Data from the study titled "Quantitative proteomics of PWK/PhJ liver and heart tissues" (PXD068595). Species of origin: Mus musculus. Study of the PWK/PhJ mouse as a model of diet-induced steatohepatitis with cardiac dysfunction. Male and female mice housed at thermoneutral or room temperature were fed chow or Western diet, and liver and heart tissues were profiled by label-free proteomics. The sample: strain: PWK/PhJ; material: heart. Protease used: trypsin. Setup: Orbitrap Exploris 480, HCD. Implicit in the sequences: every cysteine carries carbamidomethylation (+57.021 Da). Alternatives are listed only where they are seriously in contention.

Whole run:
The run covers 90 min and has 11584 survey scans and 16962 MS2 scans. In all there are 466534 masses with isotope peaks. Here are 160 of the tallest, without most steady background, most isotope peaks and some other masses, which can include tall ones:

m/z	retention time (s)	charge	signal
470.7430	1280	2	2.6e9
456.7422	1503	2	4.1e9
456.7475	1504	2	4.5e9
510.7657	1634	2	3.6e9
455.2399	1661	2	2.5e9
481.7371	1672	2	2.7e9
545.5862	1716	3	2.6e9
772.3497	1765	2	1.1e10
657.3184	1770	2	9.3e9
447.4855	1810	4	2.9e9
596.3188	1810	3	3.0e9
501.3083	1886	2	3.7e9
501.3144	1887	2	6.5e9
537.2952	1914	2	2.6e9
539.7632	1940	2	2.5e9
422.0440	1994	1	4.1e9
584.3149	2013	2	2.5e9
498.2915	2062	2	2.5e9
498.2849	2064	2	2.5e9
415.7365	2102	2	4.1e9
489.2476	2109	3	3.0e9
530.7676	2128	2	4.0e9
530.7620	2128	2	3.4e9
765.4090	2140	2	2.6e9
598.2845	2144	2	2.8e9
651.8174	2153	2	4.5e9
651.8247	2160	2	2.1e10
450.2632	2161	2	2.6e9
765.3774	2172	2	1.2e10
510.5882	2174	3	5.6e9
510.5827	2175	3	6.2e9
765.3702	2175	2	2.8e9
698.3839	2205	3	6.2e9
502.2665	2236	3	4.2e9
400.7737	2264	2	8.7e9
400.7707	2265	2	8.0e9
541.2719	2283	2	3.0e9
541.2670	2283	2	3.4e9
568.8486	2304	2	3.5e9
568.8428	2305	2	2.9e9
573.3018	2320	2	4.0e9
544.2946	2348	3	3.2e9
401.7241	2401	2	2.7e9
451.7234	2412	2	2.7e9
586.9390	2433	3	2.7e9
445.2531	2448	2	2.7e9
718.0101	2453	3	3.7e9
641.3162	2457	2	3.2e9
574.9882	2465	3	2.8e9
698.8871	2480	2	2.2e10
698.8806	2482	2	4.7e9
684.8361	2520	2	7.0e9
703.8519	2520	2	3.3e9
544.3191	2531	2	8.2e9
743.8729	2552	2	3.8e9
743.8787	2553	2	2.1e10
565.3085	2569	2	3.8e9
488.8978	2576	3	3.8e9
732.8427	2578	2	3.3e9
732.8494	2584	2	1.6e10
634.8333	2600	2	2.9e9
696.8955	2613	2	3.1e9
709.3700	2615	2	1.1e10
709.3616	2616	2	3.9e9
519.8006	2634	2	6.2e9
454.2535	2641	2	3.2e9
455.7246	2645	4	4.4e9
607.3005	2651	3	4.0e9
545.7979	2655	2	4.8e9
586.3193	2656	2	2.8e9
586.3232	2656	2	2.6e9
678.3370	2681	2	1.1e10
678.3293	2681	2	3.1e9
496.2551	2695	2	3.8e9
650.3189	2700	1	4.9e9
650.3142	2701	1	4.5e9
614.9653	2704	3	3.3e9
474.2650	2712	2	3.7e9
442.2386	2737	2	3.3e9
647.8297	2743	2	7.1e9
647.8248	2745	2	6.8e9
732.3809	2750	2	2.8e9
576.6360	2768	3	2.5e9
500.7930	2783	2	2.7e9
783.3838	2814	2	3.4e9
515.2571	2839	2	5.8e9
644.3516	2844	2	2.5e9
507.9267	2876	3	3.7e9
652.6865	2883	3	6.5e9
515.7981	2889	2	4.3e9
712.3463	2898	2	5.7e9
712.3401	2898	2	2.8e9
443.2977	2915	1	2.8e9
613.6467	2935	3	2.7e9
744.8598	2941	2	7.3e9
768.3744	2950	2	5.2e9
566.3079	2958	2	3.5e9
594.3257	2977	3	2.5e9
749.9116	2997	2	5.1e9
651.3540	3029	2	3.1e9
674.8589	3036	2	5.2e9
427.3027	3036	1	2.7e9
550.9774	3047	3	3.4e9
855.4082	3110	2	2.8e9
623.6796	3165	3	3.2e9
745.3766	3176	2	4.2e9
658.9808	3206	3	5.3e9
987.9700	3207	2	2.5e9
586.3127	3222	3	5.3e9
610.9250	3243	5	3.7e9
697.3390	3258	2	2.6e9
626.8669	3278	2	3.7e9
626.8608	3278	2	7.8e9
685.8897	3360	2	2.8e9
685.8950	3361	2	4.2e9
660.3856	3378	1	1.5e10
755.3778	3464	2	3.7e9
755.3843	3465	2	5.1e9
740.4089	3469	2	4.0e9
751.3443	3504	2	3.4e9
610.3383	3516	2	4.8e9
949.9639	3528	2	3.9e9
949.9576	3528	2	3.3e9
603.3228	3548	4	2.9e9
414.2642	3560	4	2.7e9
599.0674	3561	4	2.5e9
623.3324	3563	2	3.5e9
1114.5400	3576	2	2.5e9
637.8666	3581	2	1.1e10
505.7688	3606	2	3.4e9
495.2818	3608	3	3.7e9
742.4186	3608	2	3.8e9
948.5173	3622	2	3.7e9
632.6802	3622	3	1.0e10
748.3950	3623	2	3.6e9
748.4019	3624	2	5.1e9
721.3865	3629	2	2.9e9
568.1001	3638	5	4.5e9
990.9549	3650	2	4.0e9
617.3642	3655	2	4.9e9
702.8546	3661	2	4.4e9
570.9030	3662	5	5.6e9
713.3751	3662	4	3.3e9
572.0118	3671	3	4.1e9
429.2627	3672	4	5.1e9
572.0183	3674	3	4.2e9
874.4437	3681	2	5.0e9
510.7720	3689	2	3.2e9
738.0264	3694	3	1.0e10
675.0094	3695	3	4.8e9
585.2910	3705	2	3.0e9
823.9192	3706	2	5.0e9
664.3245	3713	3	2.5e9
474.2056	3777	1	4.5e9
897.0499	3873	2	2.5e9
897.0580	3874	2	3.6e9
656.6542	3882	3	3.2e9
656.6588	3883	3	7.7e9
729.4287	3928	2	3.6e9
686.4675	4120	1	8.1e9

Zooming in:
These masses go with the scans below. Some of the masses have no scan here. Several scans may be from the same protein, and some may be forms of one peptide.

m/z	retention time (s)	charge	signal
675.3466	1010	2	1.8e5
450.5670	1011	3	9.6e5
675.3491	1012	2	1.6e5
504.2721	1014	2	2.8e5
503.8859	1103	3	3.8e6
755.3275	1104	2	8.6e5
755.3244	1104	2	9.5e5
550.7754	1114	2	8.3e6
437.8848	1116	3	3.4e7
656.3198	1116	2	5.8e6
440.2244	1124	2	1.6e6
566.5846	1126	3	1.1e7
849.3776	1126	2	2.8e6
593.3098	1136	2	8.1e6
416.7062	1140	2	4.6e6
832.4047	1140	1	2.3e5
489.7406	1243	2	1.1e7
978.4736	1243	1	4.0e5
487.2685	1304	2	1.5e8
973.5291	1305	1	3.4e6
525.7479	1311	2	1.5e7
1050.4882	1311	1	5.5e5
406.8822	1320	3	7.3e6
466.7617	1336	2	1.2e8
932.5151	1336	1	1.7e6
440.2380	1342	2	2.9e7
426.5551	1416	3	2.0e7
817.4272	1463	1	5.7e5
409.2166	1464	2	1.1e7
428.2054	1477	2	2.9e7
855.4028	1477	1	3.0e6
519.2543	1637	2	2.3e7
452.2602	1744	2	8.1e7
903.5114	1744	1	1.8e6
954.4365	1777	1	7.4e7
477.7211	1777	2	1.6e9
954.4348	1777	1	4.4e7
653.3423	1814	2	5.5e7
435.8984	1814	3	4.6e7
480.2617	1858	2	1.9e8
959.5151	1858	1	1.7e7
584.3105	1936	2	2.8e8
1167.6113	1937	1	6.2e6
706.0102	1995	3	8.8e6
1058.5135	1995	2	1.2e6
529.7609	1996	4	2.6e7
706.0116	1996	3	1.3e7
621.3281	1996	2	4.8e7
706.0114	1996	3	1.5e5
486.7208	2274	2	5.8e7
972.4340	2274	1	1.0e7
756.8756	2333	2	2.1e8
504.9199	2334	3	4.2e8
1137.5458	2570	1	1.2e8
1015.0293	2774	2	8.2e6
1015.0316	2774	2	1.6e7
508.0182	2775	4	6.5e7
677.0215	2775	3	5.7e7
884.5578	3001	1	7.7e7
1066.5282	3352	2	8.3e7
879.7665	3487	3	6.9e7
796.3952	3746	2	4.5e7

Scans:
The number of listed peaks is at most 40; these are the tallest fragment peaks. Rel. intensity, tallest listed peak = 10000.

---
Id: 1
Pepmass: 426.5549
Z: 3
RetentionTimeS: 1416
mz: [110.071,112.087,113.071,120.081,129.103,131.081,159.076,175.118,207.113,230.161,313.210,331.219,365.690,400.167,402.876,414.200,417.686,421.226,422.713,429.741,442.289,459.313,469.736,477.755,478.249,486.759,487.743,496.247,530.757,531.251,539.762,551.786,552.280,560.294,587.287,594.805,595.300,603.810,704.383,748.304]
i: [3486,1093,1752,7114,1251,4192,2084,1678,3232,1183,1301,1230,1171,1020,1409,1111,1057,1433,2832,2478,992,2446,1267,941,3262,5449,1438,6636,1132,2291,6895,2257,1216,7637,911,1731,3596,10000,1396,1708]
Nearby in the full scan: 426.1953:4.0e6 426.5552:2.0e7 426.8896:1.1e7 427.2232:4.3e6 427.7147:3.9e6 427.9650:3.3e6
Peak labels: 110.071: imm(H), 112.087: imm(R-NH3), 120.081: imm(F), 131.081: a2, 159.076: b2, 175.118: y1, 230.161: y3²⁺, 402.876: y9³⁺, 421.226: y6-NH3²⁺, 429.741: y6²⁺, 442.289: y3-NH3, 459.313: y3, 477.755: y7-H2O²⁺, 478.249: y7-NH3²⁺, 486.759: y7²⁺, 551.786: y8-NH3²⁺, 560.294: y8²⁺, 594.805: y9-H2O²⁺, 595.300: y9-NH3²⁺, 603.810: y9²⁺, 704.383: y5-NH3
Leading candidate: ASFNHFDRKR (moderate, 65%); alternatively ASFNHFDRRK (very low, 25%)

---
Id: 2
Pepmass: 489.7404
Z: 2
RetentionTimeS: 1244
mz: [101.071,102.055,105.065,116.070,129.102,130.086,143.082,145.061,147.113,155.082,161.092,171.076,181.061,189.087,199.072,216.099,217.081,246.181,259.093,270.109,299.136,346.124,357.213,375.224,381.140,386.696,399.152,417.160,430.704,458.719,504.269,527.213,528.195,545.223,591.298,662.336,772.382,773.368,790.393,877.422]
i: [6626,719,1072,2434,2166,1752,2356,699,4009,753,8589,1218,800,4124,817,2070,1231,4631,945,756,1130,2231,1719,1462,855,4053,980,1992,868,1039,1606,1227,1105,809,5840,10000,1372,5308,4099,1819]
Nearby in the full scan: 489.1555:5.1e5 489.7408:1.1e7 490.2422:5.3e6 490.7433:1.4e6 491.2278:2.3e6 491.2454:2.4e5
Peak labels: 101.071: imm(Q), 102.055: imm(E), 129.102: y1-H2O, 130.086: y1-NH3, 147.113: y1, 161.092: a2, 171.076: b2-H2O, 189.087: b2, 199.072: int. SE-H2O, 216.099: int. SQ, 217.081: int. SE, 246.181: y2, 259.093: int. EE, 299.136: b3-H2O, 346.124: int. SEE, 357.213: y3-H2O, 375.224: y3, 386.696: y7-H2O²⁺, 417.160: int. ASEE, 430.704: y8-NH3²⁺, 504.269: y4, 591.298: y5, 662.336: y6, 772.382: y7-H2O, 773.368: y7-NH3, 790.393: y7, 877.422: y8
Leading candidate: TSQASEEVK (very high, 99%)

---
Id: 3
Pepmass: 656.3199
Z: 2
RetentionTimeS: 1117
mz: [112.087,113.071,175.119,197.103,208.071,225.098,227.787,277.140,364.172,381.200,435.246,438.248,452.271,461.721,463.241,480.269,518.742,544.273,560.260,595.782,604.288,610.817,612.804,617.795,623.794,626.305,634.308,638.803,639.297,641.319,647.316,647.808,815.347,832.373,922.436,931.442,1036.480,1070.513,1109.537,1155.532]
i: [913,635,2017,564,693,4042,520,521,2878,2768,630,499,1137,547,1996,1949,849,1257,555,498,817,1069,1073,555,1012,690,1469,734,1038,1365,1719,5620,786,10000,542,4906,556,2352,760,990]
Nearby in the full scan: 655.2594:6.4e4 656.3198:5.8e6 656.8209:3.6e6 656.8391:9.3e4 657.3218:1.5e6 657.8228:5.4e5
Peak labels: 112.087: imm(R-NH3), 175.119: y1, 197.103: a2, 225.098: b2, 364.172: b3-NH3, 381.200: b3, 452.271: a4, 461.721: b8²⁺, 463.241: b4-NH3, 480.269: b4, 518.742: b9²⁺, 544.273: y9²⁺, 560.260: b10-H2O²⁺, 604.288: y10-NH3²⁺, 612.804: y10²⁺, 647.316: precursor-H2O²⁺, 647.808: precursor-NH3²⁺, 815.347: y7-NH3, 832.373: y7, 922.436: b8, 931.442: y8, 1036.480: b9, 1070.513: y9-NH3
Leading candidate: SHRVPCGQNTR (very high, 99%)

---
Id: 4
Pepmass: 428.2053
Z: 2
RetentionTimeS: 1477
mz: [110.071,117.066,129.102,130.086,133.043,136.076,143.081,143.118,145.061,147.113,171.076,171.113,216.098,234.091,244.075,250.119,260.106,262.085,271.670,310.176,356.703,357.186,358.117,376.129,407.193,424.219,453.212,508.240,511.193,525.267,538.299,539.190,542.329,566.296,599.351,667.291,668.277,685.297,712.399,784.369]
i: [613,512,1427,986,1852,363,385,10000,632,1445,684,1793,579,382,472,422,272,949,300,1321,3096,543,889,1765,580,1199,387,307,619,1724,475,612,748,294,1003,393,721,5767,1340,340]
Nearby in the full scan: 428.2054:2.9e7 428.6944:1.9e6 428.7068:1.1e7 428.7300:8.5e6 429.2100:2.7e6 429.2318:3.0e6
Peak labels: 129.102: y1-H2O, 130.086: y1-NH3, 133.043: imm(C(cam)), 136.076: imm(Y), 143.118: a2, 147.113: y1, 171.113: b2, 216.098: int. TN, 234.091: int. CT-CO, 244.075: int. CT-H2O, 260.106: int. VC, 262.085: int. CT, 310.176: y2, 358.117: int. CTN-H2O, 376.129: int. CTN, 407.193: y3-NH3, 424.219: y3, 508.240: y4-NH3, 525.267: y4, 539.190: int. CTNY, 667.291: y5-H2O, 668.277: y5-NH3, 685.297: y5, 784.369: y6
Leading candidate: AVCTNYK (very high, 99%)

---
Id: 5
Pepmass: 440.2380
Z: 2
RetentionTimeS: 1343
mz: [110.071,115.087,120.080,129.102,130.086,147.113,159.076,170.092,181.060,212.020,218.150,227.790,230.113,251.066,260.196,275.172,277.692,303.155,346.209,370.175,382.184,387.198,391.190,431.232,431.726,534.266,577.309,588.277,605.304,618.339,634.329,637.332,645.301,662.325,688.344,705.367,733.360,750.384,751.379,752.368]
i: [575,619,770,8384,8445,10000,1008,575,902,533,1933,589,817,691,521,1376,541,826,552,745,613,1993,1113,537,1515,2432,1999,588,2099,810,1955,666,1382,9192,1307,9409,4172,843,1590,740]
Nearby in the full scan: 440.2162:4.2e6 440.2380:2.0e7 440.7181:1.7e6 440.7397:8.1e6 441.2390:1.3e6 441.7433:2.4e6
Peak labels: 120.080: imm(F), 129.102: y1-H2O, 130.086: y1-NH3, 147.113: y1, 218.150: y2, 275.172: y3, 303.155: b5²⁺, 346.209: y4, 370.175: b3-NH3, 387.198: b3, 431.232: precursor-H2O²⁺, 431.726: precursor-NH3²⁺, 534.266: b4, 577.309: a5, 588.277: b5-NH3, 605.304: b5, 634.329: a6, 645.301: b6-NH3, 662.325: b6, 705.367: a7, 733.360: b7
Leading candidate: RTEFAGAK (very high, 99%)

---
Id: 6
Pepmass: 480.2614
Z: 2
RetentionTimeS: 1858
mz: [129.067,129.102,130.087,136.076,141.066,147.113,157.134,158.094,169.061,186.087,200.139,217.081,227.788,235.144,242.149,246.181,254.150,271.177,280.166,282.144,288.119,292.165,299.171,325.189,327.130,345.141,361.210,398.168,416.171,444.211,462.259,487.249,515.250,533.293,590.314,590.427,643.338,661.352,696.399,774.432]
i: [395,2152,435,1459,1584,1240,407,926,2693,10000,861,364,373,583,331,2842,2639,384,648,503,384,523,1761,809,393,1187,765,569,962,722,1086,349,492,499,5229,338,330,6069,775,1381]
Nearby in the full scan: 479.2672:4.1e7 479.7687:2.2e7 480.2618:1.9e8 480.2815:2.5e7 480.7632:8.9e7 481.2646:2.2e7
Peak labels: 129.067: int. AG, 129.102: y1-H2O, 130.087: y1-NH3, 147.113: y1, 158.094: a2, 169.061: b2-NH3, 186.087: b2, 217.081: int. TD, 242.149: int. IAG, 246.181: y2, 271.177: a3, 282.144: b3-NH3, 288.119: int. ATD, 299.171: b3, 345.141: int. GATD, 361.210: y3, 462.259: y4, 533.293: y5, 590.314: y6, 643.338: y7-H2O, 661.352: y7, 774.432: y8
Leading candidate: ANIAGATDVK (very high, 99%)

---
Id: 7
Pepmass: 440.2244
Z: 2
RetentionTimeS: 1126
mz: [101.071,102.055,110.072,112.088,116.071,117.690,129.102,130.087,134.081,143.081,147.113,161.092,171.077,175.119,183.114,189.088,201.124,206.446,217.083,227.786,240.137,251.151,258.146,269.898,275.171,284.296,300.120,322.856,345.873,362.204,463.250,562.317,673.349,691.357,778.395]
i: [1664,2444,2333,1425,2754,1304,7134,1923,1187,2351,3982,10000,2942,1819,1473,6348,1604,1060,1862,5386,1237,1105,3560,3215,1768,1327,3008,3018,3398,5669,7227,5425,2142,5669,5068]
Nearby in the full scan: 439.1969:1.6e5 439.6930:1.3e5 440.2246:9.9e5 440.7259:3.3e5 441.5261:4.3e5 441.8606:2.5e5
Peak labels: 101.071: imm(Q), 102.055: imm(E), 129.102: y1-H2O, 130.087: y1-NH3, 147.113: y1, 161.092: a2, 171.077: b2-H2O, 183.114: int. VT-H2O, 189.088: b2, 201.124: int. VT, 217.083: int. SE, 258.146: y2-NH3, 275.171: y2, 300.120: b3-H2O, 362.204: y3, 463.250: y4, 562.317: y5, 673.349: y6-H2O, 691.357: y6, 778.395: y7
Leading candidate: TSEVTSQK (very high, 99%)

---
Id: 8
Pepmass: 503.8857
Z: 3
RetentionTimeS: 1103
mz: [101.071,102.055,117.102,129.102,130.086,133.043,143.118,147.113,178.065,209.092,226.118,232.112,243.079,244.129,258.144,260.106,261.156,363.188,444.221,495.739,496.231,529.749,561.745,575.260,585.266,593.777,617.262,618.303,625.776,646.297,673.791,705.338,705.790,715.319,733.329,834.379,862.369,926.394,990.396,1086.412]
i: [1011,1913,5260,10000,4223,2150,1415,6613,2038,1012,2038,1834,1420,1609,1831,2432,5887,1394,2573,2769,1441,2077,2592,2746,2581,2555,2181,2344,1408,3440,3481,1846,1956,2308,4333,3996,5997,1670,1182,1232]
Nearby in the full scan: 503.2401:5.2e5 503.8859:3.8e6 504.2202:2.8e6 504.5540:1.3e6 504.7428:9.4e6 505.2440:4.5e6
Peak labels: 101.071: imm(Q), 102.055: imm(E), 129.102: y1-H2O, 130.086: y1-NH3, 133.043: imm(C(cam)), 147.113: y1, 232.112: a2, 244.129: y2-NH3, 260.106: b2, 261.156: y2, 529.749: y10-CH4SO²⁺, 561.745: y10²⁺, 593.777: y11-CH4SO²⁺, 617.262: y11-NH3²⁺, 625.776: y11²⁺, 673.791: y12-CH4SO²⁺, 705.790: y12²⁺
Leading candidate: VCQGEREM(+15.99)AGDNK (high, 90%)
Likely co-fragmented peptide: RASEMASEK [z=2] - 363.188: y3, 444.221: b4, 575.260: b5, 646.297: b6, 733.329: b7, 862.369: b8

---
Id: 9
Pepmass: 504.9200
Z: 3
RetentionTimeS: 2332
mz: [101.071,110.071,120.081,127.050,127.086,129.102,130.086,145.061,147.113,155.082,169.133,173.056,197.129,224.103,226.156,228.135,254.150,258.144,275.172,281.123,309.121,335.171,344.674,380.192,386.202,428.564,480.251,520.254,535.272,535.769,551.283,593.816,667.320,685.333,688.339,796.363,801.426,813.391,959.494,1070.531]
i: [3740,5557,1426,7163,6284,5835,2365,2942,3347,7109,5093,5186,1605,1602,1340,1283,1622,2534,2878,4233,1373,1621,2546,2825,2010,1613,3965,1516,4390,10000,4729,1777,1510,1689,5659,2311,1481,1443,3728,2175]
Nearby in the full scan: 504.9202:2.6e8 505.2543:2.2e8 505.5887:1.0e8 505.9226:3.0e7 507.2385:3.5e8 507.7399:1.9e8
Peak labels: 101.071: imm(Q), 110.071: imm(H), 120.081: imm(F), 127.086: int. GP-CO, 129.102: y1-H2O, 130.086: y1-NH3, 145.061: a2, 147.113: y1, 155.082: int. GP, 169.133: int. PV-CO, 173.056: b2, 197.129: int. PV, 228.135: int. VQ, 254.150: int. GPV, 258.144: y2-NH3, 275.172: y2, 309.121: b4-H2O, 344.674: y5²⁺, 386.202: y3-H2O, 428.564: y11³⁺, 480.251: y8²⁺, 535.272: y9-H2O²⁺, 535.769: y9-NH3²⁺, 551.283: y4, 593.816: y10²⁺, 688.339: y5, 801.426: y6, 959.494: y8, 1070.531: y9-NH3
Leading candidate: GDGPVQGTIHFEQK (very high, 99%)

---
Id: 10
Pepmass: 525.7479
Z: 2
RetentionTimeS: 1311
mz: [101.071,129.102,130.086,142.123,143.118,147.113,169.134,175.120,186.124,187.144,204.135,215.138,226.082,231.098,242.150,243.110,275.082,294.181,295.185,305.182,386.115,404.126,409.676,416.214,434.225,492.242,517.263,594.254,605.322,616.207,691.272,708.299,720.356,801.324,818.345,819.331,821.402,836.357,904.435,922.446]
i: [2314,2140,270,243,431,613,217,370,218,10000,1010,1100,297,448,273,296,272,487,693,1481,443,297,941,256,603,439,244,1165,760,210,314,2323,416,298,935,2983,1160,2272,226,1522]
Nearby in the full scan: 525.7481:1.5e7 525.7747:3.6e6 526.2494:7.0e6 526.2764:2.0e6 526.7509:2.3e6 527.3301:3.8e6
Peak labels: 101.071: imm(Q), 129.102: y1-H2O, 130.086: y1-NH3, 147.113: y1, 186.124: y2-H2O, 187.144: a2, 204.135: y2, 215.138: b2, 231.098: int. ET, 242.150: int. LQ, 243.110: int. QN, 275.082: int. NC, 305.182: y3, 386.115: int. NCE-H2O, 404.126: int. NCE, 409.676: y7-H2O²⁺, 416.214: y4-H2O, 434.225: y4, 594.254: y5, 691.272: y6-NH3, 708.299: y6, 818.345: y7-H2O, 819.331: y7-NH3, 836.357: y7
Leading candidate: TLQNCETGK (very high, 99%)
Likely co-fragmented peptide: KTTDISTER [z=2] - 175.120: y1, 492.242: y4, 605.322: y5, 720.356: y6, 821.402: y7, 922.446: y8

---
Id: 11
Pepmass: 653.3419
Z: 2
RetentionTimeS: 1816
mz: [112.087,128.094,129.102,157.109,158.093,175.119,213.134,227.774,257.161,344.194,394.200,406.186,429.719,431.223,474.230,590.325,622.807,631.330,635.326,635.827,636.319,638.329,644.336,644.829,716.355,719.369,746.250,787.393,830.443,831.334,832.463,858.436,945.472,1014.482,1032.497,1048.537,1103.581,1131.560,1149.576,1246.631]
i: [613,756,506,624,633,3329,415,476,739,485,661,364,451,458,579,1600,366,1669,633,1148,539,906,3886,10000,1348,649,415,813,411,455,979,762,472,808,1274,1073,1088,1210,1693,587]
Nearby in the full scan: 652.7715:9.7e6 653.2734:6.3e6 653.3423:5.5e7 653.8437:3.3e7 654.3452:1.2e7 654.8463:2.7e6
Peak labels: 112.087: imm(R-NH3), 157.109: y1-H2O, 158.093: y1-NH3, 175.119: y1, 257.161: y2-NH3, 344.194: y3-NH3, 394.200: b7²⁺, 429.719: b8²⁺, 431.223: y4-NH3, 474.230: b4, 590.325: y6, 644.336: precursor-H2O²⁺, 644.829: precursor-NH3²⁺, 716.355: b6, 719.369: y7, 787.393: b7, 830.443: a8, 832.463: y8, 858.436: b8, 945.472: b9, 1014.482: b10-H2O, 1032.497: b10, 1048.537: y10, 1131.560: b11, 1149.576: y11
Leading candidate: RTSELEAASSVR (very high, 99%)

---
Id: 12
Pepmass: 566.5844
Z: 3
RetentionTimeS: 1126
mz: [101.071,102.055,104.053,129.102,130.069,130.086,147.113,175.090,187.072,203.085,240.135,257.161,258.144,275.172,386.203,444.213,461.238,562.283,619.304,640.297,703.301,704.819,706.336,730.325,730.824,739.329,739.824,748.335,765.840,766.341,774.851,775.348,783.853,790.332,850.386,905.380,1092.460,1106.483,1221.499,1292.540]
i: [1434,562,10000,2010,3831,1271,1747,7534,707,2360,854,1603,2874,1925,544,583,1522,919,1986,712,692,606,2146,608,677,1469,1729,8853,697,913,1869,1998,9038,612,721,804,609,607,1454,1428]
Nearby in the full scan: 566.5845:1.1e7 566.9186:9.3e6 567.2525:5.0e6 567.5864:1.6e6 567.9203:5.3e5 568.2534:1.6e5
Peak labels: 101.071: imm(Q), 102.055: imm(E), 104.053: imm(M), 129.102: y1-H2O, 130.086: y1-NH3, 147.113: y1, 175.090: a2, 187.072: int. EG, 203.085: b2, 257.161: y2-H2O, 258.144: y2-NH3, 275.172: y2, 386.203: y3-H2O, 444.213: y4-NH3, 461.238: y4, 562.283: y5, 619.304: y6, 640.297: y13²⁺, 704.819: y14²⁺, 706.336: y7, 739.329: y15-H2O²⁺, 739.824: y15-NH3²⁺, 748.335: y15²⁺, 774.851: y16-H2O²⁺, 775.348: y16-H2O²⁺ isotope, 783.853: y16²⁺, 850.386: y9, 905.380: b9
Leading candidate: MASEREGSGSSGTGEQK (very high, 99%)

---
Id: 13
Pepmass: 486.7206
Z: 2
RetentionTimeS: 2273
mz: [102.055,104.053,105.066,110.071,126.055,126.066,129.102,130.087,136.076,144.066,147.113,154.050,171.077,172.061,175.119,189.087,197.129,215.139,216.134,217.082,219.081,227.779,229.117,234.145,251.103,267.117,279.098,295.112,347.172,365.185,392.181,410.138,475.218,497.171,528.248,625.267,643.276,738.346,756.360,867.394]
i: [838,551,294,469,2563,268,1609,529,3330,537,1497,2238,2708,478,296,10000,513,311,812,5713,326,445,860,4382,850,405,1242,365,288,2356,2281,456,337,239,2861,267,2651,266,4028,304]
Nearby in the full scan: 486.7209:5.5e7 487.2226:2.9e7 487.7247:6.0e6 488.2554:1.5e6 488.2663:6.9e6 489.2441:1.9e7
Peak labels: 102.055: imm(E), 104.053: imm(M), 129.102: y1-H2O, 130.087: y1-NH3, 136.076: imm(Y), 147.113: y1, 189.087: a2, 216.134: y2-H2O, 217.082: b2, 219.081: int. MS, 229.117: int. LD, 234.145: y2, 251.103: int. DY-CO, 267.117: int. YM-CO, 279.098: int. DY, 295.112: int. YM, 347.172: y3-H2O, 365.185: y3, 392.181: int. LDY, 410.138: int. DYM, 497.171: int. DYMS, 528.248: y4, 625.267: y5-H2O, 643.276: y5, 738.346: y6-H2O, 756.360: y6, 867.394: y7-H2O
Leading candidate: SELDYMSK (very high, 99%)

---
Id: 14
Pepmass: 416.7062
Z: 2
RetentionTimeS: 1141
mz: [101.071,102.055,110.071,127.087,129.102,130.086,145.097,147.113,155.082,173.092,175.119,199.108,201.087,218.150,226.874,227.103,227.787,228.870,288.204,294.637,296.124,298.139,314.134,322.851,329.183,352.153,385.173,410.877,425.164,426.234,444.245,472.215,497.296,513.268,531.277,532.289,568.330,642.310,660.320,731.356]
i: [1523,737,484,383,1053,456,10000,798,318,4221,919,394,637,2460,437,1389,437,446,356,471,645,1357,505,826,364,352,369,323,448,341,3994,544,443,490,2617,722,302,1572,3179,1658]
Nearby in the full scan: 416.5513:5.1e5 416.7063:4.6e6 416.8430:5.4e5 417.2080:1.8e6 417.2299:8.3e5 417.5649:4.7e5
Peak labels: 102.055: imm(E), 129.102: y1-H2O, 130.086: y1-NH3, 145.097: a2, 147.113: y1, 155.082: b2-H2O, 173.092: b2, 199.108: int. PE-CO, 201.087: int. AE, 218.150: y2, 227.103: int. PE, 296.124: int. ESP-H2O, 298.139: int. PEA, 314.134: int. ESP, 329.183: y3-H2O, 385.173: int. AESP, 426.234: y4-H2O, 444.245: y4, 513.268: y5-H2O, 531.277: y5, 642.310: y6-H2O, 660.320: y6, 731.356: y7
Leading candidate: TAESPEAK (very high, 99%)

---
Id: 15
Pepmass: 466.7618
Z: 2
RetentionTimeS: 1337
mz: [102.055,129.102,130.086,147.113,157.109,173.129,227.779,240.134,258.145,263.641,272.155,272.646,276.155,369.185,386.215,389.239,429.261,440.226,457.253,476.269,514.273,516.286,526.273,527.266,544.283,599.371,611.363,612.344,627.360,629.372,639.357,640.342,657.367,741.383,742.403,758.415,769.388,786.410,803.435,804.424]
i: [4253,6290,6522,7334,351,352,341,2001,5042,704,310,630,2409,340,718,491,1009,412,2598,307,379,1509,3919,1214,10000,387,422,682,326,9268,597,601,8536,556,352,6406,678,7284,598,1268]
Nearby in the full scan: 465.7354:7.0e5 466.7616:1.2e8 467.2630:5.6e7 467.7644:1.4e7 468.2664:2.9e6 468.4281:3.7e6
Peak labels: 102.055: imm(E), 129.102: y1-H2O, 130.086: y1-NH3, 147.113: y1, 258.145: y2-H2O, 263.641: b6-H2O²⁺, 272.646: b6²⁺, 276.155: y2, 369.185: b4-NH3, 386.215: b4, 389.239: y3, 440.226: b5-NH3, 457.253: b5, 476.269: y4, 516.286: a6, 526.273: b6-H2O, 544.283: b6, 629.372: a7, 639.357: b7-H2O, 640.342: b7-NH3, 657.367: b7, 758.415: a8, 769.388: b8-NH3, 786.410: b8
Leading candidate: RSAAASLEK (very high, 99%)

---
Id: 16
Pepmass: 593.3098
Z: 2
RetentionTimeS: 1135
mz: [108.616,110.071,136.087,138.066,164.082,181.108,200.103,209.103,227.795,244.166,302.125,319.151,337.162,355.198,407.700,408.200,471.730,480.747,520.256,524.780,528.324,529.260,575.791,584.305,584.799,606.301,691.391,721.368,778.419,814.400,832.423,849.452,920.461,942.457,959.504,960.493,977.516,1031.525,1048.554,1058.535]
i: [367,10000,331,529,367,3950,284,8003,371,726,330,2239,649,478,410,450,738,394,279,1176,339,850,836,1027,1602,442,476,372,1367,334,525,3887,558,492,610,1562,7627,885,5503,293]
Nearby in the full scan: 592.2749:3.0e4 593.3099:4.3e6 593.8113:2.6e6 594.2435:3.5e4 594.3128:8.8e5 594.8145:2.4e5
Peak labels: 110.071: imm(H), 181.108: a2, 200.103: int. AQ, 209.103: b2, 244.166: y2, 319.151: b3-H2O, 337.162: b3, 355.198: y3-NH3, 407.700: b7²⁺, 408.200: b4, 471.730: b8²⁺, 480.747: y8-NH3²⁺, 520.256: b9²⁺, 524.780: y9²⁺, 528.324: y4, 584.305: precursor-H2O²⁺, 584.799: precursor-NH3²⁺, 691.391: y5, 778.419: y6, 814.400: b7, 832.423: y7-NH3, 849.452: y7, 942.457: b8, 959.504: y8-H2O, 960.493: y8-NH3, 977.516: y8, 1031.525: y9-NH3, 1048.554: y9
Leading candidate: HAQASYRQPK (very high, 99%)

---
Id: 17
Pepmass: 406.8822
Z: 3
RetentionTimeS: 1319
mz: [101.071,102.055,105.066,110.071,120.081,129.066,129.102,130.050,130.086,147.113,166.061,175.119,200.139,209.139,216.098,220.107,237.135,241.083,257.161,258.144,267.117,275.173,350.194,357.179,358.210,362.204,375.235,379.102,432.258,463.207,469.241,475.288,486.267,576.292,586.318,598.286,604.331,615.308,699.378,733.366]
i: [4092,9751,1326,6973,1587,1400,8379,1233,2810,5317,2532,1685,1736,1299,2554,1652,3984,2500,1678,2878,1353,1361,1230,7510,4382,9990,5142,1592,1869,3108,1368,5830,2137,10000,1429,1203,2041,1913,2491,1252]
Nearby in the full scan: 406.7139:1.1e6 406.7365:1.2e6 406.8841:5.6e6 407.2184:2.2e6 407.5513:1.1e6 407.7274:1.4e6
Peak labels: 101.071: imm(Q), 102.055: imm(E), 129.102: y1-H2O, 130.086: y1-NH3, 147.113: y1, 200.139: b2, 257.161: y2-H2O, 258.144: y2-NH3, 275.173: y2, 358.210: b4, 362.204: y3, 469.241: b5-NH3, 475.288: y4, 486.267: b5, 586.318: y5-H2O, 598.286: b6-NH3, 604.331: y5, 615.308: b6, 733.366: y6
Leading candidate: KASAQEEISQK (very high, 99%)

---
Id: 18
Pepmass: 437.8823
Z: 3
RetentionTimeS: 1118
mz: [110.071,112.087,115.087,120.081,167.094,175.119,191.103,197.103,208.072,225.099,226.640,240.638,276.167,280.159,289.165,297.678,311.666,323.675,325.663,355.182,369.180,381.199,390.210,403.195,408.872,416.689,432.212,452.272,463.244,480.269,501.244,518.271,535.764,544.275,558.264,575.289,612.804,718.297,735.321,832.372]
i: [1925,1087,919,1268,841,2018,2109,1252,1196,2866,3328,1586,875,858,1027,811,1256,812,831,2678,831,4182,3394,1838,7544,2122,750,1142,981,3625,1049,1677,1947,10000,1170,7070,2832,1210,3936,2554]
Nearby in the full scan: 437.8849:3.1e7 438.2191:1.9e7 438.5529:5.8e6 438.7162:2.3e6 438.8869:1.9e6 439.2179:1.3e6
The same neutral mass as scan 3, in a different charge state and at about the same time. The peaks in common include that scan's b2, b3, b4, y1, y7, y9²⁺ and y10²⁺.
Peak labels: 110.071: imm(H), 112.087: imm(R-NH3), 175.119: y1, 191.103: b3²⁺, 197.103: a2, 225.099: b2, 240.638: b4²⁺, 276.167: y2, 280.159: b5-H2O²⁺, 289.165: b5²⁺, 369.180: b6²⁺, 381.199: b3, 390.210: y3, 408.872: y10³⁺, 416.689: y7²⁺, 432.212: precursor-NH3³⁺, 452.272: a4, 463.244: b4-NH3, 480.269: b4, 501.244: y4-NH3, 518.271: y4, 535.764: y9-NH3²⁺, 544.275: y9²⁺, 558.264: y5-NH3, 575.289: y5, 612.804: y10²⁺, 718.297: y6-NH3, 735.321: y6, 832.372: y7
Leading candidate: SHRVPCGQNTR (very high, 99%)

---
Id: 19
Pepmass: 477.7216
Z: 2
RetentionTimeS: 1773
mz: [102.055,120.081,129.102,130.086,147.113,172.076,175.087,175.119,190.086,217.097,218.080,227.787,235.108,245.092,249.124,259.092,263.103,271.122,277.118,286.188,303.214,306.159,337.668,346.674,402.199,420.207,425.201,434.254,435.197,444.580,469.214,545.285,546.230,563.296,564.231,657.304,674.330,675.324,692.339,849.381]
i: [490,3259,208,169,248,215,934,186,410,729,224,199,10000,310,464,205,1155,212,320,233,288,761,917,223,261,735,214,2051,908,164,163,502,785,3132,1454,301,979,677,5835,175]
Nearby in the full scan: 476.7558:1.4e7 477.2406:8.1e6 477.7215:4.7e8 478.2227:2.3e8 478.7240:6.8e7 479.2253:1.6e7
Peak labels: 102.055: imm(E), 120.081: imm(F), 129.102: y1-H2O, 130.086: y1-NH3, 147.113: y1, 235.108: a2, 245.092: b2-H2O, 249.124: int. FE-CO, 259.092: int. EE, 263.103: b2, 277.118: int. FE, 286.188: y2-NH3, 303.214: y2, 337.668: y5-H2O²⁺, 346.674: y5²⁺, 420.207: y6²⁺, 434.254: y3, 545.285: y4-H2O, 546.230: int. EEMR, 563.296: y4, 674.330: y5-H2O, 692.339: y5
Leading candidate: DFEEMRK (very high, 99%)

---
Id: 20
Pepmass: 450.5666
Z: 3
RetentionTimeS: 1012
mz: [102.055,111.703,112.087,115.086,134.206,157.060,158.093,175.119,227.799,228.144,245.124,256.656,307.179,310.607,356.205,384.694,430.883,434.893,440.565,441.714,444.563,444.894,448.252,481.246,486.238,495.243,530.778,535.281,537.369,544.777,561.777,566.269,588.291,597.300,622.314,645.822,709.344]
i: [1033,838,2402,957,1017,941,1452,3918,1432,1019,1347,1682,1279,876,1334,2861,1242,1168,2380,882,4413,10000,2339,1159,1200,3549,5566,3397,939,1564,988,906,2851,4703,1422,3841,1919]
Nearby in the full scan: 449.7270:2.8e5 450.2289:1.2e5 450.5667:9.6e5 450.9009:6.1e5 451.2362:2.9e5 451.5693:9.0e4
Peak labels: 102.055: imm(E), 112.087: imm(R-NH3), 158.093: y1-NH3, 175.119: y1, 228.144: b2, 245.124: y2-NH3, 256.656: b4²⁺, 356.205: b3, 444.563: precursor-H2O³⁺, 444.894: precursor-NH3³⁺, 448.252: y4, 486.238: b9-H2O²⁺, 495.243: b9²⁺, 535.281: y5, 544.777: b10²⁺, 561.777: y10²⁺, 588.291: b11²⁺, 597.300: y11²⁺, 622.314: y6, 709.344: y7
Leading candidate: RAQRESSSSVSR (very high, 99%)

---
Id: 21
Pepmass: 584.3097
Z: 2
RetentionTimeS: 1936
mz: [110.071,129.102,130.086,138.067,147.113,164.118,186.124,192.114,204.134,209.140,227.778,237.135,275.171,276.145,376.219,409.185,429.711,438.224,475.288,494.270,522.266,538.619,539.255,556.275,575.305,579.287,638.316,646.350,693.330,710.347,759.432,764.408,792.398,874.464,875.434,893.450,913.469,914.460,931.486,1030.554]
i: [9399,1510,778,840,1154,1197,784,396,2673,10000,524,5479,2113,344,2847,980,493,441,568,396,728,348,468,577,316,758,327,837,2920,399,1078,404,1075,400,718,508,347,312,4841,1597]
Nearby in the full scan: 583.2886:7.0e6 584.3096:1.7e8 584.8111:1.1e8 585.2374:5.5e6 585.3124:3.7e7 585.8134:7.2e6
Peak labels: 110.071: imm(H), 129.102: y1-H2O, 130.086: y1-NH3, 147.113: y1, 186.124: y2-H2O, 204.134: y2, 209.140: a2, 237.135: b2, 275.171: y3, 276.145: b3-H2O, 376.219: y4, 409.185: b4, 438.224: b9-H2O²⁺, 475.288: y5, 494.270: a5, 522.266: b5, 575.305: precursor-H2O²⁺, 579.287: b6, 646.350: y7, 693.330: b7, 759.432: y8, 764.408: a8, 792.398: b8, 874.464: y9, 875.434: b9-H2O, 893.450: b9, 913.469: y10-H2O, 914.460: y10-NH3, 931.486: y10, 1030.554: y11
Leading candidate: HVGDLGNVTAGK (very high, 99%)

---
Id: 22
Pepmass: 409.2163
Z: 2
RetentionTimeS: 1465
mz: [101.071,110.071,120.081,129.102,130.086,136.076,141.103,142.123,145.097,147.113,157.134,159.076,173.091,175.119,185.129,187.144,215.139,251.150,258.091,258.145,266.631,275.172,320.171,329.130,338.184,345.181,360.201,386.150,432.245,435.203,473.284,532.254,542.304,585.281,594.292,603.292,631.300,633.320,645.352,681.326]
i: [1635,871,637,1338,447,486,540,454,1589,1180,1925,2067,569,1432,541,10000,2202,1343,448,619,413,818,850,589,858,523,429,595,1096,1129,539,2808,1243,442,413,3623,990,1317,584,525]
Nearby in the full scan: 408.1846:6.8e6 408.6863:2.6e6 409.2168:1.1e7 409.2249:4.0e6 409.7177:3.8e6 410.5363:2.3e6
Peak labels: 101.071: imm(Q), 129.102: y1-H2O, 130.086: y1-NH3, 147.113: y1, 157.134: int. IA-CO, 185.129: int. IA, 187.144: a2, 215.139: b2, 258.091: int. PC, 258.145: y2-NH3, 266.631: y4²⁺, 275.172: y2, 329.130: int. APC, 386.150: int. PCQ, 435.203: y3, 532.254: y4, 603.292: y5
Leading candidate: TIAPCQK (very high, 99%)

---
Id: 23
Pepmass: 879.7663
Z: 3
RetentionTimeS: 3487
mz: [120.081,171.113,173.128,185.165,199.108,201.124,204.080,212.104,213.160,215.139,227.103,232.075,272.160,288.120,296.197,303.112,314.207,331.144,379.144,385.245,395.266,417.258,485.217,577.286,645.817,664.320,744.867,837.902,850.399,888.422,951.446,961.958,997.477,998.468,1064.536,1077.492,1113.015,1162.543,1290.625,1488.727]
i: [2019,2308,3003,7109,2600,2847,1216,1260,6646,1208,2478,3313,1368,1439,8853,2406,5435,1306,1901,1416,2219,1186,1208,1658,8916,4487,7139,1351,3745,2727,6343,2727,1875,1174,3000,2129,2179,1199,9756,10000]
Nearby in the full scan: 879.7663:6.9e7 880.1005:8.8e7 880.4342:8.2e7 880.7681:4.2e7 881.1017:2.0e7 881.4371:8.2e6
Peak labels: 120.081: imm(F), 171.113: int. VA, 173.128: int. TV-CO, 185.165: a2, 199.108: int. PT, 201.124: int. TV, 204.080: int. AC-CO, 213.160: b2, 215.139: int. LT, 227.103: int. EP, 232.075: int. AC, 272.160: int. TVA, 288.120: int. TGE, 296.197: b3-H2O, 303.112: int. ACA, 314.207: b3, 331.144: int. VAC, 379.144: int. CAF, 385.245: int. LTVA, 395.266: b4-H2O, 417.258: y4, 577.286: y5, 645.817: y11²⁺, 664.320: y6, 744.867: y13²⁺, 837.902: y15²⁺, 850.399: y7, 888.422: y16²⁺, 951.446: y8, 961.958: y17²⁺, 997.477: y18²⁺, 1064.536: y9, 1077.492: y19²⁺, 1113.015: y20²⁺, 1162.543: y21²⁺, 1290.625: y11, 1488.727: y13
Leading candidate: VLTVACAFTGEPTPEITWSCGGRK (very high, 99%)

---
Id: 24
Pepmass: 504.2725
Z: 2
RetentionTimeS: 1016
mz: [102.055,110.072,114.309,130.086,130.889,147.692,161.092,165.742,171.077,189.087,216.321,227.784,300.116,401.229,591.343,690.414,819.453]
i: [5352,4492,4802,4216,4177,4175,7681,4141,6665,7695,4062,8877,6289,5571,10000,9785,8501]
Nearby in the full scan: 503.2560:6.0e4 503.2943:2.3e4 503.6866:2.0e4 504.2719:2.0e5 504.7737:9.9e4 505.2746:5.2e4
Relative to scan 7, the neutral mass is about 128.10 Da heavier. The peaks in common include that scan's b2. Moved by the same mass: that scan's y4 to 591.343 (y5 here), y5 to 690.414 (y6 here), y6 to 819.453 (y7 here).
Peak labels: 102.055: imm(E), 130.086: y1-NH3, 161.092: a2, 171.077: b2-H2O, 189.087: b2, 300.116: b3-H2O, 401.229: y7-H2O²⁺, 591.343: y5, 690.414: y6, 819.453: y7
Leading candidate: TSEVTSQKK (high, 90%)

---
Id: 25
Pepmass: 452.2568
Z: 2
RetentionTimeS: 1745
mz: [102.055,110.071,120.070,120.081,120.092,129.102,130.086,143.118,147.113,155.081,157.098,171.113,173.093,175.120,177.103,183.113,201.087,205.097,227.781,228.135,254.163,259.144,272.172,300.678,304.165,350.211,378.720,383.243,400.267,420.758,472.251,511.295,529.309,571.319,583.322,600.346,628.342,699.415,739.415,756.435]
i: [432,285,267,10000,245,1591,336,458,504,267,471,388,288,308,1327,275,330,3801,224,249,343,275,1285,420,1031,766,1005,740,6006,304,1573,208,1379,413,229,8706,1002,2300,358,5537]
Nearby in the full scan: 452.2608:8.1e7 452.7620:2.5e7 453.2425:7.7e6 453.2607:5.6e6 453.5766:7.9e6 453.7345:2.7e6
Peak labels: 102.055: imm(E), 120.081: imm(F), 129.102: y1-H2O, 130.086: y1-NH3, 143.118: int. VA-CO, 147.113: y1, 157.098: int. GV, 171.113: int. VA, 173.093: int. AE-CO, 177.103: a2, 201.087: int. AE, 205.097: b2, 228.135: int. GVA, 254.163: int. PR, 300.678: y5²⁺, 304.165: b3, 350.211: y6²⁺, 378.720: y7²⁺, 383.243: y3-NH3, 400.267: y3, 511.295: y4-H2O, 529.309: y4, 583.322: y5-NH3, 600.346: y5, 699.415: y6, 739.415: y7-NH3, 756.435: y7
Leading candidate: FGVAEPRK (very high, 99%)

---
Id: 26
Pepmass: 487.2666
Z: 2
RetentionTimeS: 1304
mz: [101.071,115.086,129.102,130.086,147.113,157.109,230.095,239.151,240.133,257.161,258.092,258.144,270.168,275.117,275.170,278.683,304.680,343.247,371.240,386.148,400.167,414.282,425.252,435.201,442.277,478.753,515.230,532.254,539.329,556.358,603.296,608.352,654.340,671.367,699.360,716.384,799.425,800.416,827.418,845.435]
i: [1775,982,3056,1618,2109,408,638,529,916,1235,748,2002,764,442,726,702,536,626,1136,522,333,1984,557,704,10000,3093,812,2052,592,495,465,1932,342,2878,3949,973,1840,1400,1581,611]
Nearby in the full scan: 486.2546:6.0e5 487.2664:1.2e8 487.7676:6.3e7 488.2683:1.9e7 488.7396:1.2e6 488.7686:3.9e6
Compared with scan 22, the neutral mass is about 156.10 Da heavier. The peaks in common include scan 22's y1, y2, y3, y4 and y5. Moved by the same mass: scan 22's b2 to 371.240 (b3 here).
Peak labels: 101.071: imm(Q), 129.102: y1-H2O, 130.086: y1-NH3, 147.113: y1, 230.095: int. PC-CO, 257.161: y2-H2O, 258.092: int. PC, 258.144: y2-NH3, 270.168: b5²⁺, 275.170: y2, 343.247: a3, 371.240: b3, 386.148: int. PCQ, 414.282: a4, 425.252: b4-NH3, 435.201: y3, 442.277: b4, 478.753: precursor-NH3²⁺, 515.230: y4-NH3, 532.254: y4, 539.329: b5, 603.296: y5, 671.367: a6, 699.360: b6, 799.425: a7, 827.418: b7
Leading candidate: RTIAPCQK (very high, 99%)

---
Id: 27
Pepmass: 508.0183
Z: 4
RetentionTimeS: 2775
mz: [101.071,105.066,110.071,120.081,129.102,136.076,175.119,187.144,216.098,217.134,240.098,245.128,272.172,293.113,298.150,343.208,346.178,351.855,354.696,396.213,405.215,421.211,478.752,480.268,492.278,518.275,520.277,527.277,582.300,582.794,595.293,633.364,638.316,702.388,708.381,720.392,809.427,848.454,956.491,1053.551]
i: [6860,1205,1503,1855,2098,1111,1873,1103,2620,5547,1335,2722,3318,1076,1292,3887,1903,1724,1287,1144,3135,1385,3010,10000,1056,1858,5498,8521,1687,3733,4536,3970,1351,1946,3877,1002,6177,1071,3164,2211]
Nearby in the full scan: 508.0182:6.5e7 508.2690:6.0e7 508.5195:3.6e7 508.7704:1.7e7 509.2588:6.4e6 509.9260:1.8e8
Peak labels: 101.071: imm(Q), 110.071: imm(H), 120.081: imm(F), 136.076: imm(Y), 175.119: y1, 216.098: int. SQ, 217.134: int. PF-CO, 245.128: int. PF, 272.172: y2, 293.113: int. YE, 298.150: y5²⁺, 343.208: y3, 346.178: y6-NH3²⁺, 351.855: y9³⁺, 354.696: y6²⁺, 396.213: y7-H2O²⁺, 405.215: y7²⁺, 421.211: b3, 478.752: y8²⁺, 480.268: y4, 492.278: a4, 518.275: y9-H2O²⁺, 520.277: b4, 527.277: y9²⁺, 582.300: y10-H2O²⁺, 582.794: y10-NH3²⁺, 595.293: y5, 633.364: b5, 702.388: b6-H2O, 708.381: y6, 720.392: b6, 809.427: y7, 848.454: b7, 956.491: y8, 1053.551: y9
Leading candidate: KYEVLSQQPFTLDHAPR (very high, 99%)

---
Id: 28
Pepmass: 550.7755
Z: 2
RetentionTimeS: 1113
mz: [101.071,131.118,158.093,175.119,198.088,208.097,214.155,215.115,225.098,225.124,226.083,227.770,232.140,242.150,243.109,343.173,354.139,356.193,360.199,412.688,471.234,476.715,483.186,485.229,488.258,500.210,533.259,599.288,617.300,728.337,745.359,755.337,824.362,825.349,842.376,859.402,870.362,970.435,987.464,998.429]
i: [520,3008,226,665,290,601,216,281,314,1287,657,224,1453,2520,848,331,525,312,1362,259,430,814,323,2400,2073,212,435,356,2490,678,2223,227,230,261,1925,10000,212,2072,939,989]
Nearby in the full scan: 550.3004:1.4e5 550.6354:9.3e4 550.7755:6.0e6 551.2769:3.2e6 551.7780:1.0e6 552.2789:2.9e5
Peak labels: 101.071: imm(Q), 158.093: y1-NH3, 175.119: y1, 214.155: a2, 215.115: y2-NH3, 225.124: b2-NH3, 232.140: y2, 242.150: b2, 243.109: int. QN, 343.173: y3-NH3, 356.193: b3, 360.199: y3, 471.234: y4-NH3, 485.229: y8-H2O²⁺, 488.258: y4, 500.210: int. QNQE, 599.288: y5-H2O, 617.300: y5, 728.337: y6-NH3, 745.359: y6, 842.376: y7-NH3, 859.402: y7, 970.435: y8-NH3, 987.464: y8
Leading candidate: IQNQEQQGR (very high, 99%)

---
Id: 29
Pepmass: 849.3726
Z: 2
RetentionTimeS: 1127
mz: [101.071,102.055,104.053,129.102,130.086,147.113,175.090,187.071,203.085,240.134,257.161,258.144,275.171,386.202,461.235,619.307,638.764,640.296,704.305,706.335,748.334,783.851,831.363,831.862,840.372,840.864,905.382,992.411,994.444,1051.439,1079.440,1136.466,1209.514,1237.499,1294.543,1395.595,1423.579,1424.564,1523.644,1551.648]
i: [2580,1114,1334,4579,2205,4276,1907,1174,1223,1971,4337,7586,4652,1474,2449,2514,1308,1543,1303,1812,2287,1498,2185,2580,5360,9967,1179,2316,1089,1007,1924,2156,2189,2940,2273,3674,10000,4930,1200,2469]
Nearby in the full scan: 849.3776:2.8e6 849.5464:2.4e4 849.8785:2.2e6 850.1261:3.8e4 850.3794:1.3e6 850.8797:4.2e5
Same neutral mass as scan 12, at another charge and at about the same time. Recurring here: scan 12's y1, y2, y4, y6, y7, y13²⁺, y15²⁺ and y16²⁺.
Peak labels: 101.071: imm(Q), 102.055: imm(E), 104.053: imm(M), 129.102: y1-H2O, 130.086: y1-NH3, 147.113: y1, 175.090: a2, 187.071: int. EG, 203.085: b2, 257.161: y2-H2O, 258.144: y2-NH3, 275.171: y2, 386.202: y3-H2O, 461.235: y4, 619.307: y6, 638.764: b14-H2O²⁺, 640.296: y13²⁺, 704.305: b6, 706.335: y7, 748.334: y15²⁺, 783.851: y16²⁺, 840.372: precursor-H2O²⁺, 840.864: precursor-NH3²⁺, 905.382: b9, 992.411: b10, 994.444: y11, 1079.440: b11, 1136.466: b12, 1209.514: a13, 1237.499: b13, 1294.543: b14, 1423.579: b15, 1523.644: a16, 1551.648: b16
Leading candidate: MASEREGSGSSGTGEQK (very high, 99%)

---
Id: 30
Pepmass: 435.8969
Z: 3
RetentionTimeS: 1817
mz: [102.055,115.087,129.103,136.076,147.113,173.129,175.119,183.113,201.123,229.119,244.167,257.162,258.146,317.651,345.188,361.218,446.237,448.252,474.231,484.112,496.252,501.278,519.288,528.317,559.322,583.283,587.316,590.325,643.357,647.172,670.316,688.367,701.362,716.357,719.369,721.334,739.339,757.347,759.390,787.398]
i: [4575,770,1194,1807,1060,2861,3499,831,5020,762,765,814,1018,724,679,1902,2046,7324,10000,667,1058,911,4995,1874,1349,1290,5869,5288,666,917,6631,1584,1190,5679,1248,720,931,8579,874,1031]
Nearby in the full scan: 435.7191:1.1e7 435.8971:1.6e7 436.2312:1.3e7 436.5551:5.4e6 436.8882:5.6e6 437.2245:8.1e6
Same neutral mass as scan 11, in a different charge state and at about the same time. The peaks in common include that scan's b4, b6, b7, y1, y6 and y7.
Peak labels: 102.055: imm(E), 175.119: y1, 257.162: y2-NH3, 345.188: b3, 361.218: y3, 446.237: a4, 448.252: y4, 474.231: b4, 501.278: y5-H2O, 519.288: y5, 559.322: a5, 587.316: b5, 590.325: y6, 688.367: a6, 701.362: y7-H2O, 716.357: b6, 719.369: y7, 787.398: b7
Leading candidate: RTSELEAASSVR (very high, 99%)

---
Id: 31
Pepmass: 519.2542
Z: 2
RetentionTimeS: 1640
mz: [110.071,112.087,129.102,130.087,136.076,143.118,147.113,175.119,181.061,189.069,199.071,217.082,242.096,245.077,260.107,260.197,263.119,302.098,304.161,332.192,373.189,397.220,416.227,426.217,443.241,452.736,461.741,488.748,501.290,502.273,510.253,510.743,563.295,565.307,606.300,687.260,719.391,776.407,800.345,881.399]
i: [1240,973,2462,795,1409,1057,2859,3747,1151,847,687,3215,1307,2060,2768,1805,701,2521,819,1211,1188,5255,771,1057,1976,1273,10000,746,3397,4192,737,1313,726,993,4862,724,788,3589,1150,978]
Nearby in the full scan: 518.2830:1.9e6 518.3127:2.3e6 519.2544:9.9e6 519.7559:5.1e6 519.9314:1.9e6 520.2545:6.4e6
Peak labels: 112.087: imm(R-NH3), 136.076: imm(Y), 175.119: y1, 217.082: a2, 245.077: b2, 302.098: b3, 304.161: y2, 397.220: y6²⁺, 443.241: y3-NH3, 452.736: y7-H2O²⁺, 461.741: y7²⁺, 510.253: precursor-H2O²⁺, 510.743: precursor-NH3²⁺, 606.300: y4-NH3, 776.407: y6-NH3
Leading candidate: DEGIYRER (very high, 99%)

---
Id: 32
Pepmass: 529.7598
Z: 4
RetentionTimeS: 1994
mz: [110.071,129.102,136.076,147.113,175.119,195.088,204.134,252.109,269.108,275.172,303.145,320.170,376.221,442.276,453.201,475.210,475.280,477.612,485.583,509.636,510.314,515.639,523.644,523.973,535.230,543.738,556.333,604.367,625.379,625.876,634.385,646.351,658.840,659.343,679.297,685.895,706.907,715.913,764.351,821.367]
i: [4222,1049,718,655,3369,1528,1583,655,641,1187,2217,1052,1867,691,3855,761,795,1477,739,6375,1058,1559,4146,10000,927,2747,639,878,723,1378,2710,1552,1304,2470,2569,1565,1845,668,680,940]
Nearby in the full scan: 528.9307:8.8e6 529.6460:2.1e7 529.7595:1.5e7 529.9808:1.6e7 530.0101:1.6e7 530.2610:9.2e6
Relative to scan 21, the neutral mass is about 948.41 Da heavier. The peaks in common include that scan's y1, y2, y3, y4 and y7.
Peak labels: 110.071: imm(H), 129.102: y1-H2O, 147.113: y1, 195.088: b2, 204.134: y2, 252.109: b3, 275.172: y3, 376.221: y4, 453.201: b13³⁺, 475.210: b9²⁺, 535.230: b6, 543.738: b10²⁺, 646.351: y7, 679.297: b13²⁺, 764.351: b15²⁺, 821.367: b16²⁺
Leading candidate: HGGPADEERHVGDLGNVTAGK (very high, 99%)

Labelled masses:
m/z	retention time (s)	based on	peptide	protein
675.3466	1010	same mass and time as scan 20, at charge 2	RAQRESSSSVSR	Ttn
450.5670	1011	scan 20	RAQRESSSSVSR	Ttn
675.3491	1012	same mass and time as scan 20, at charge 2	RAQRESSSSVSR	Ttn
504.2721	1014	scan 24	TSEVTSQKK	Ttn
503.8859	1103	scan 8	VCQGEREM(+15.99)AGDNK	Hspa9
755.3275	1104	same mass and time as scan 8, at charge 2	VCQGEREM(+15.99)AGDNK	Hspa9
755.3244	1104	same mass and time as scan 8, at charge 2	VCQGEREM(+15.99)AGDNK	Hspa9
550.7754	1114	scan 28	IQNQEQQGR	Ttn
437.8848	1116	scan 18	SHRVPCGQNTR	Ttn
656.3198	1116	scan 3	SHRVPCGQNTR	Ttn
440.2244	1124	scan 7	TSEVTSQK	Ttn (or a close relative)
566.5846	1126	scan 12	MASEREGSGSSGTGEQK	Hspa9
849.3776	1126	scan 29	MASEREGSGSSGTGEQK	Hspa9
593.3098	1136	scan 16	HAQASYRQPK	Ttn
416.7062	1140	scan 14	TAESPEAK	Ttn
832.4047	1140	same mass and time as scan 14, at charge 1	TAESPEAK	Ttn
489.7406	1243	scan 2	TSQASEEVK	Ttn
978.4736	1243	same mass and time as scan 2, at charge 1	TSQASEEVK	Ttn
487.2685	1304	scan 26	RTIAPCQK	Hspa9
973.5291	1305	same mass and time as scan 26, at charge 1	RTIAPCQK	Hspa9
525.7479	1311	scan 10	TLQNCETGK	Macrod1
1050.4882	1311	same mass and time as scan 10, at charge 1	TLQNCETGK	Macrod1
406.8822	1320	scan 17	KASAQEEISQK	Ttn
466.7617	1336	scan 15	RSAAASLEK	Ttn
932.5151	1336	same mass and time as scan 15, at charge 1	RSAAASLEK	Ttn
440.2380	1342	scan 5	RTEFAGAK	Timm44
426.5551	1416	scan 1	ASFNHFDRKR (uncertain)	Actn3, if the peptide is right
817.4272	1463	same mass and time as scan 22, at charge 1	TIAPCQK	Hspa9
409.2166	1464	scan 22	TIAPCQK	Hspa9
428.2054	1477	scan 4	AVCTNYK	Ttn
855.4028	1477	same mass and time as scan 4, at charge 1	AVCTNYK	Ttn
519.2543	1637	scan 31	DEGIYRER	Macrod1
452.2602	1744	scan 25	FGVAEPRK	Cox6c
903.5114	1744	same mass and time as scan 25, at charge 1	FGVAEPRK	Cox6c
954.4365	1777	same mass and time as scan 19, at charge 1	DFEEMRK	Cox6c
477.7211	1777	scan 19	DFEEMRK	Cox6c
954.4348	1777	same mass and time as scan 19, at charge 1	DFEEMRK	Cox6c
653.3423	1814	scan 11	RTSELEAASSVR	Ttn
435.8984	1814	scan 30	RTSELEAASSVR	Ttn
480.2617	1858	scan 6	ANIAGATDVK	Ttn
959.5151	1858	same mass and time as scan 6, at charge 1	ANIAGATDVK	Ttn
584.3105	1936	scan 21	HVGDLGNVTAGK	Sod1
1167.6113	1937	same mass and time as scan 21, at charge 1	HVGDLGNVTAGK	Sod1
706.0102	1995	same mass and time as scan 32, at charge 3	HGGPADEERHVGDLGNVTAGK	Sod1
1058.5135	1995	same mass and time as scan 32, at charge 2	HGGPADEERHVGDLGNVTAGK	Sod1
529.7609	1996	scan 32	HGGPADEERHVGDLGNVTAGK	Sod1
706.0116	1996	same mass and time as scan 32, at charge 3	HGGPADEERHVGDLGNVTAGK	Sod1
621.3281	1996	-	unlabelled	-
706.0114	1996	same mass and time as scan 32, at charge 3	HGGPADEERHVGDLGNVTAGK	Sod1
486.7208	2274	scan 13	SELDYMSK	Ttn
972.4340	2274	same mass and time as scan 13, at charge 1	SELDYMSK	Ttn
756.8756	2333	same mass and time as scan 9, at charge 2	GDGPVQGTIHFEQK	Sod1
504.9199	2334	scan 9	GDGPVQGTIHFEQK	Sod1
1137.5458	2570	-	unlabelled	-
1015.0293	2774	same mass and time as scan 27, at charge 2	KYEVLSQQPFTLDHAPR	Ttn
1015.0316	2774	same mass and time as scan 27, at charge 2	KYEVLSQQPFTLDHAPR	Ttn
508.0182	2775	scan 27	KYEVLSQQPFTLDHAPR	Ttn
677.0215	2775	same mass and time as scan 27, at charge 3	KYEVLSQQPFTLDHAPR	Ttn
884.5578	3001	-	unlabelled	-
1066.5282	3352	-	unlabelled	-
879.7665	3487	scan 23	VLTVACAFTGEPTPEITWSCGGRK	Ttn
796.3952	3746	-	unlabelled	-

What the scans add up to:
- Scans 2, 3, 4, 6, 7, 11, 13, 14, 15, 16, 17, 18, 20, 23, 24, 27, 28 and 30: 16 peptides of Titin (Ttn, A2ASS6). These scans cover residues 33971-33980, 34009-34016, 34045-34056, 34148-34164, 34171-34181, 34235-34241, 34290-34301, 34620-34627, 34746-34764, 34799-34807, 34817-34825, 34849-34858 and 35134-35166 of its 35213 residues. 1 of the peptides could also come from a close relative.
- Scans 8, 12, 22, 26 and 29: 4 peptides of Stress-70 protein, mitochondrial (Hspa9, P38647). These scans cover residues 361-368, 486-498 and 655-671 of its 679 residues.
- Scans 9, 21 and 32: 3 peptides of Superoxide dismutase [Cu-Zn] (Sod1, P08228). These scans cover residues 11-24 and 72-92 of its 154 residues.
- Scans 10 and 31: 2 peptides of ADP-ribose glycohydrolase MACROD1 (Macrod1, Q922B1). These scans cover residues 199-207 and 308-315 of its 323 residues.
- Scans 19 and 25: 2 peptides of Cytochrome c oxidase subunit 6C (Cox6c, Q9CPQ1). These scans cover residues 40-47 and 62-68 of its 76 residues.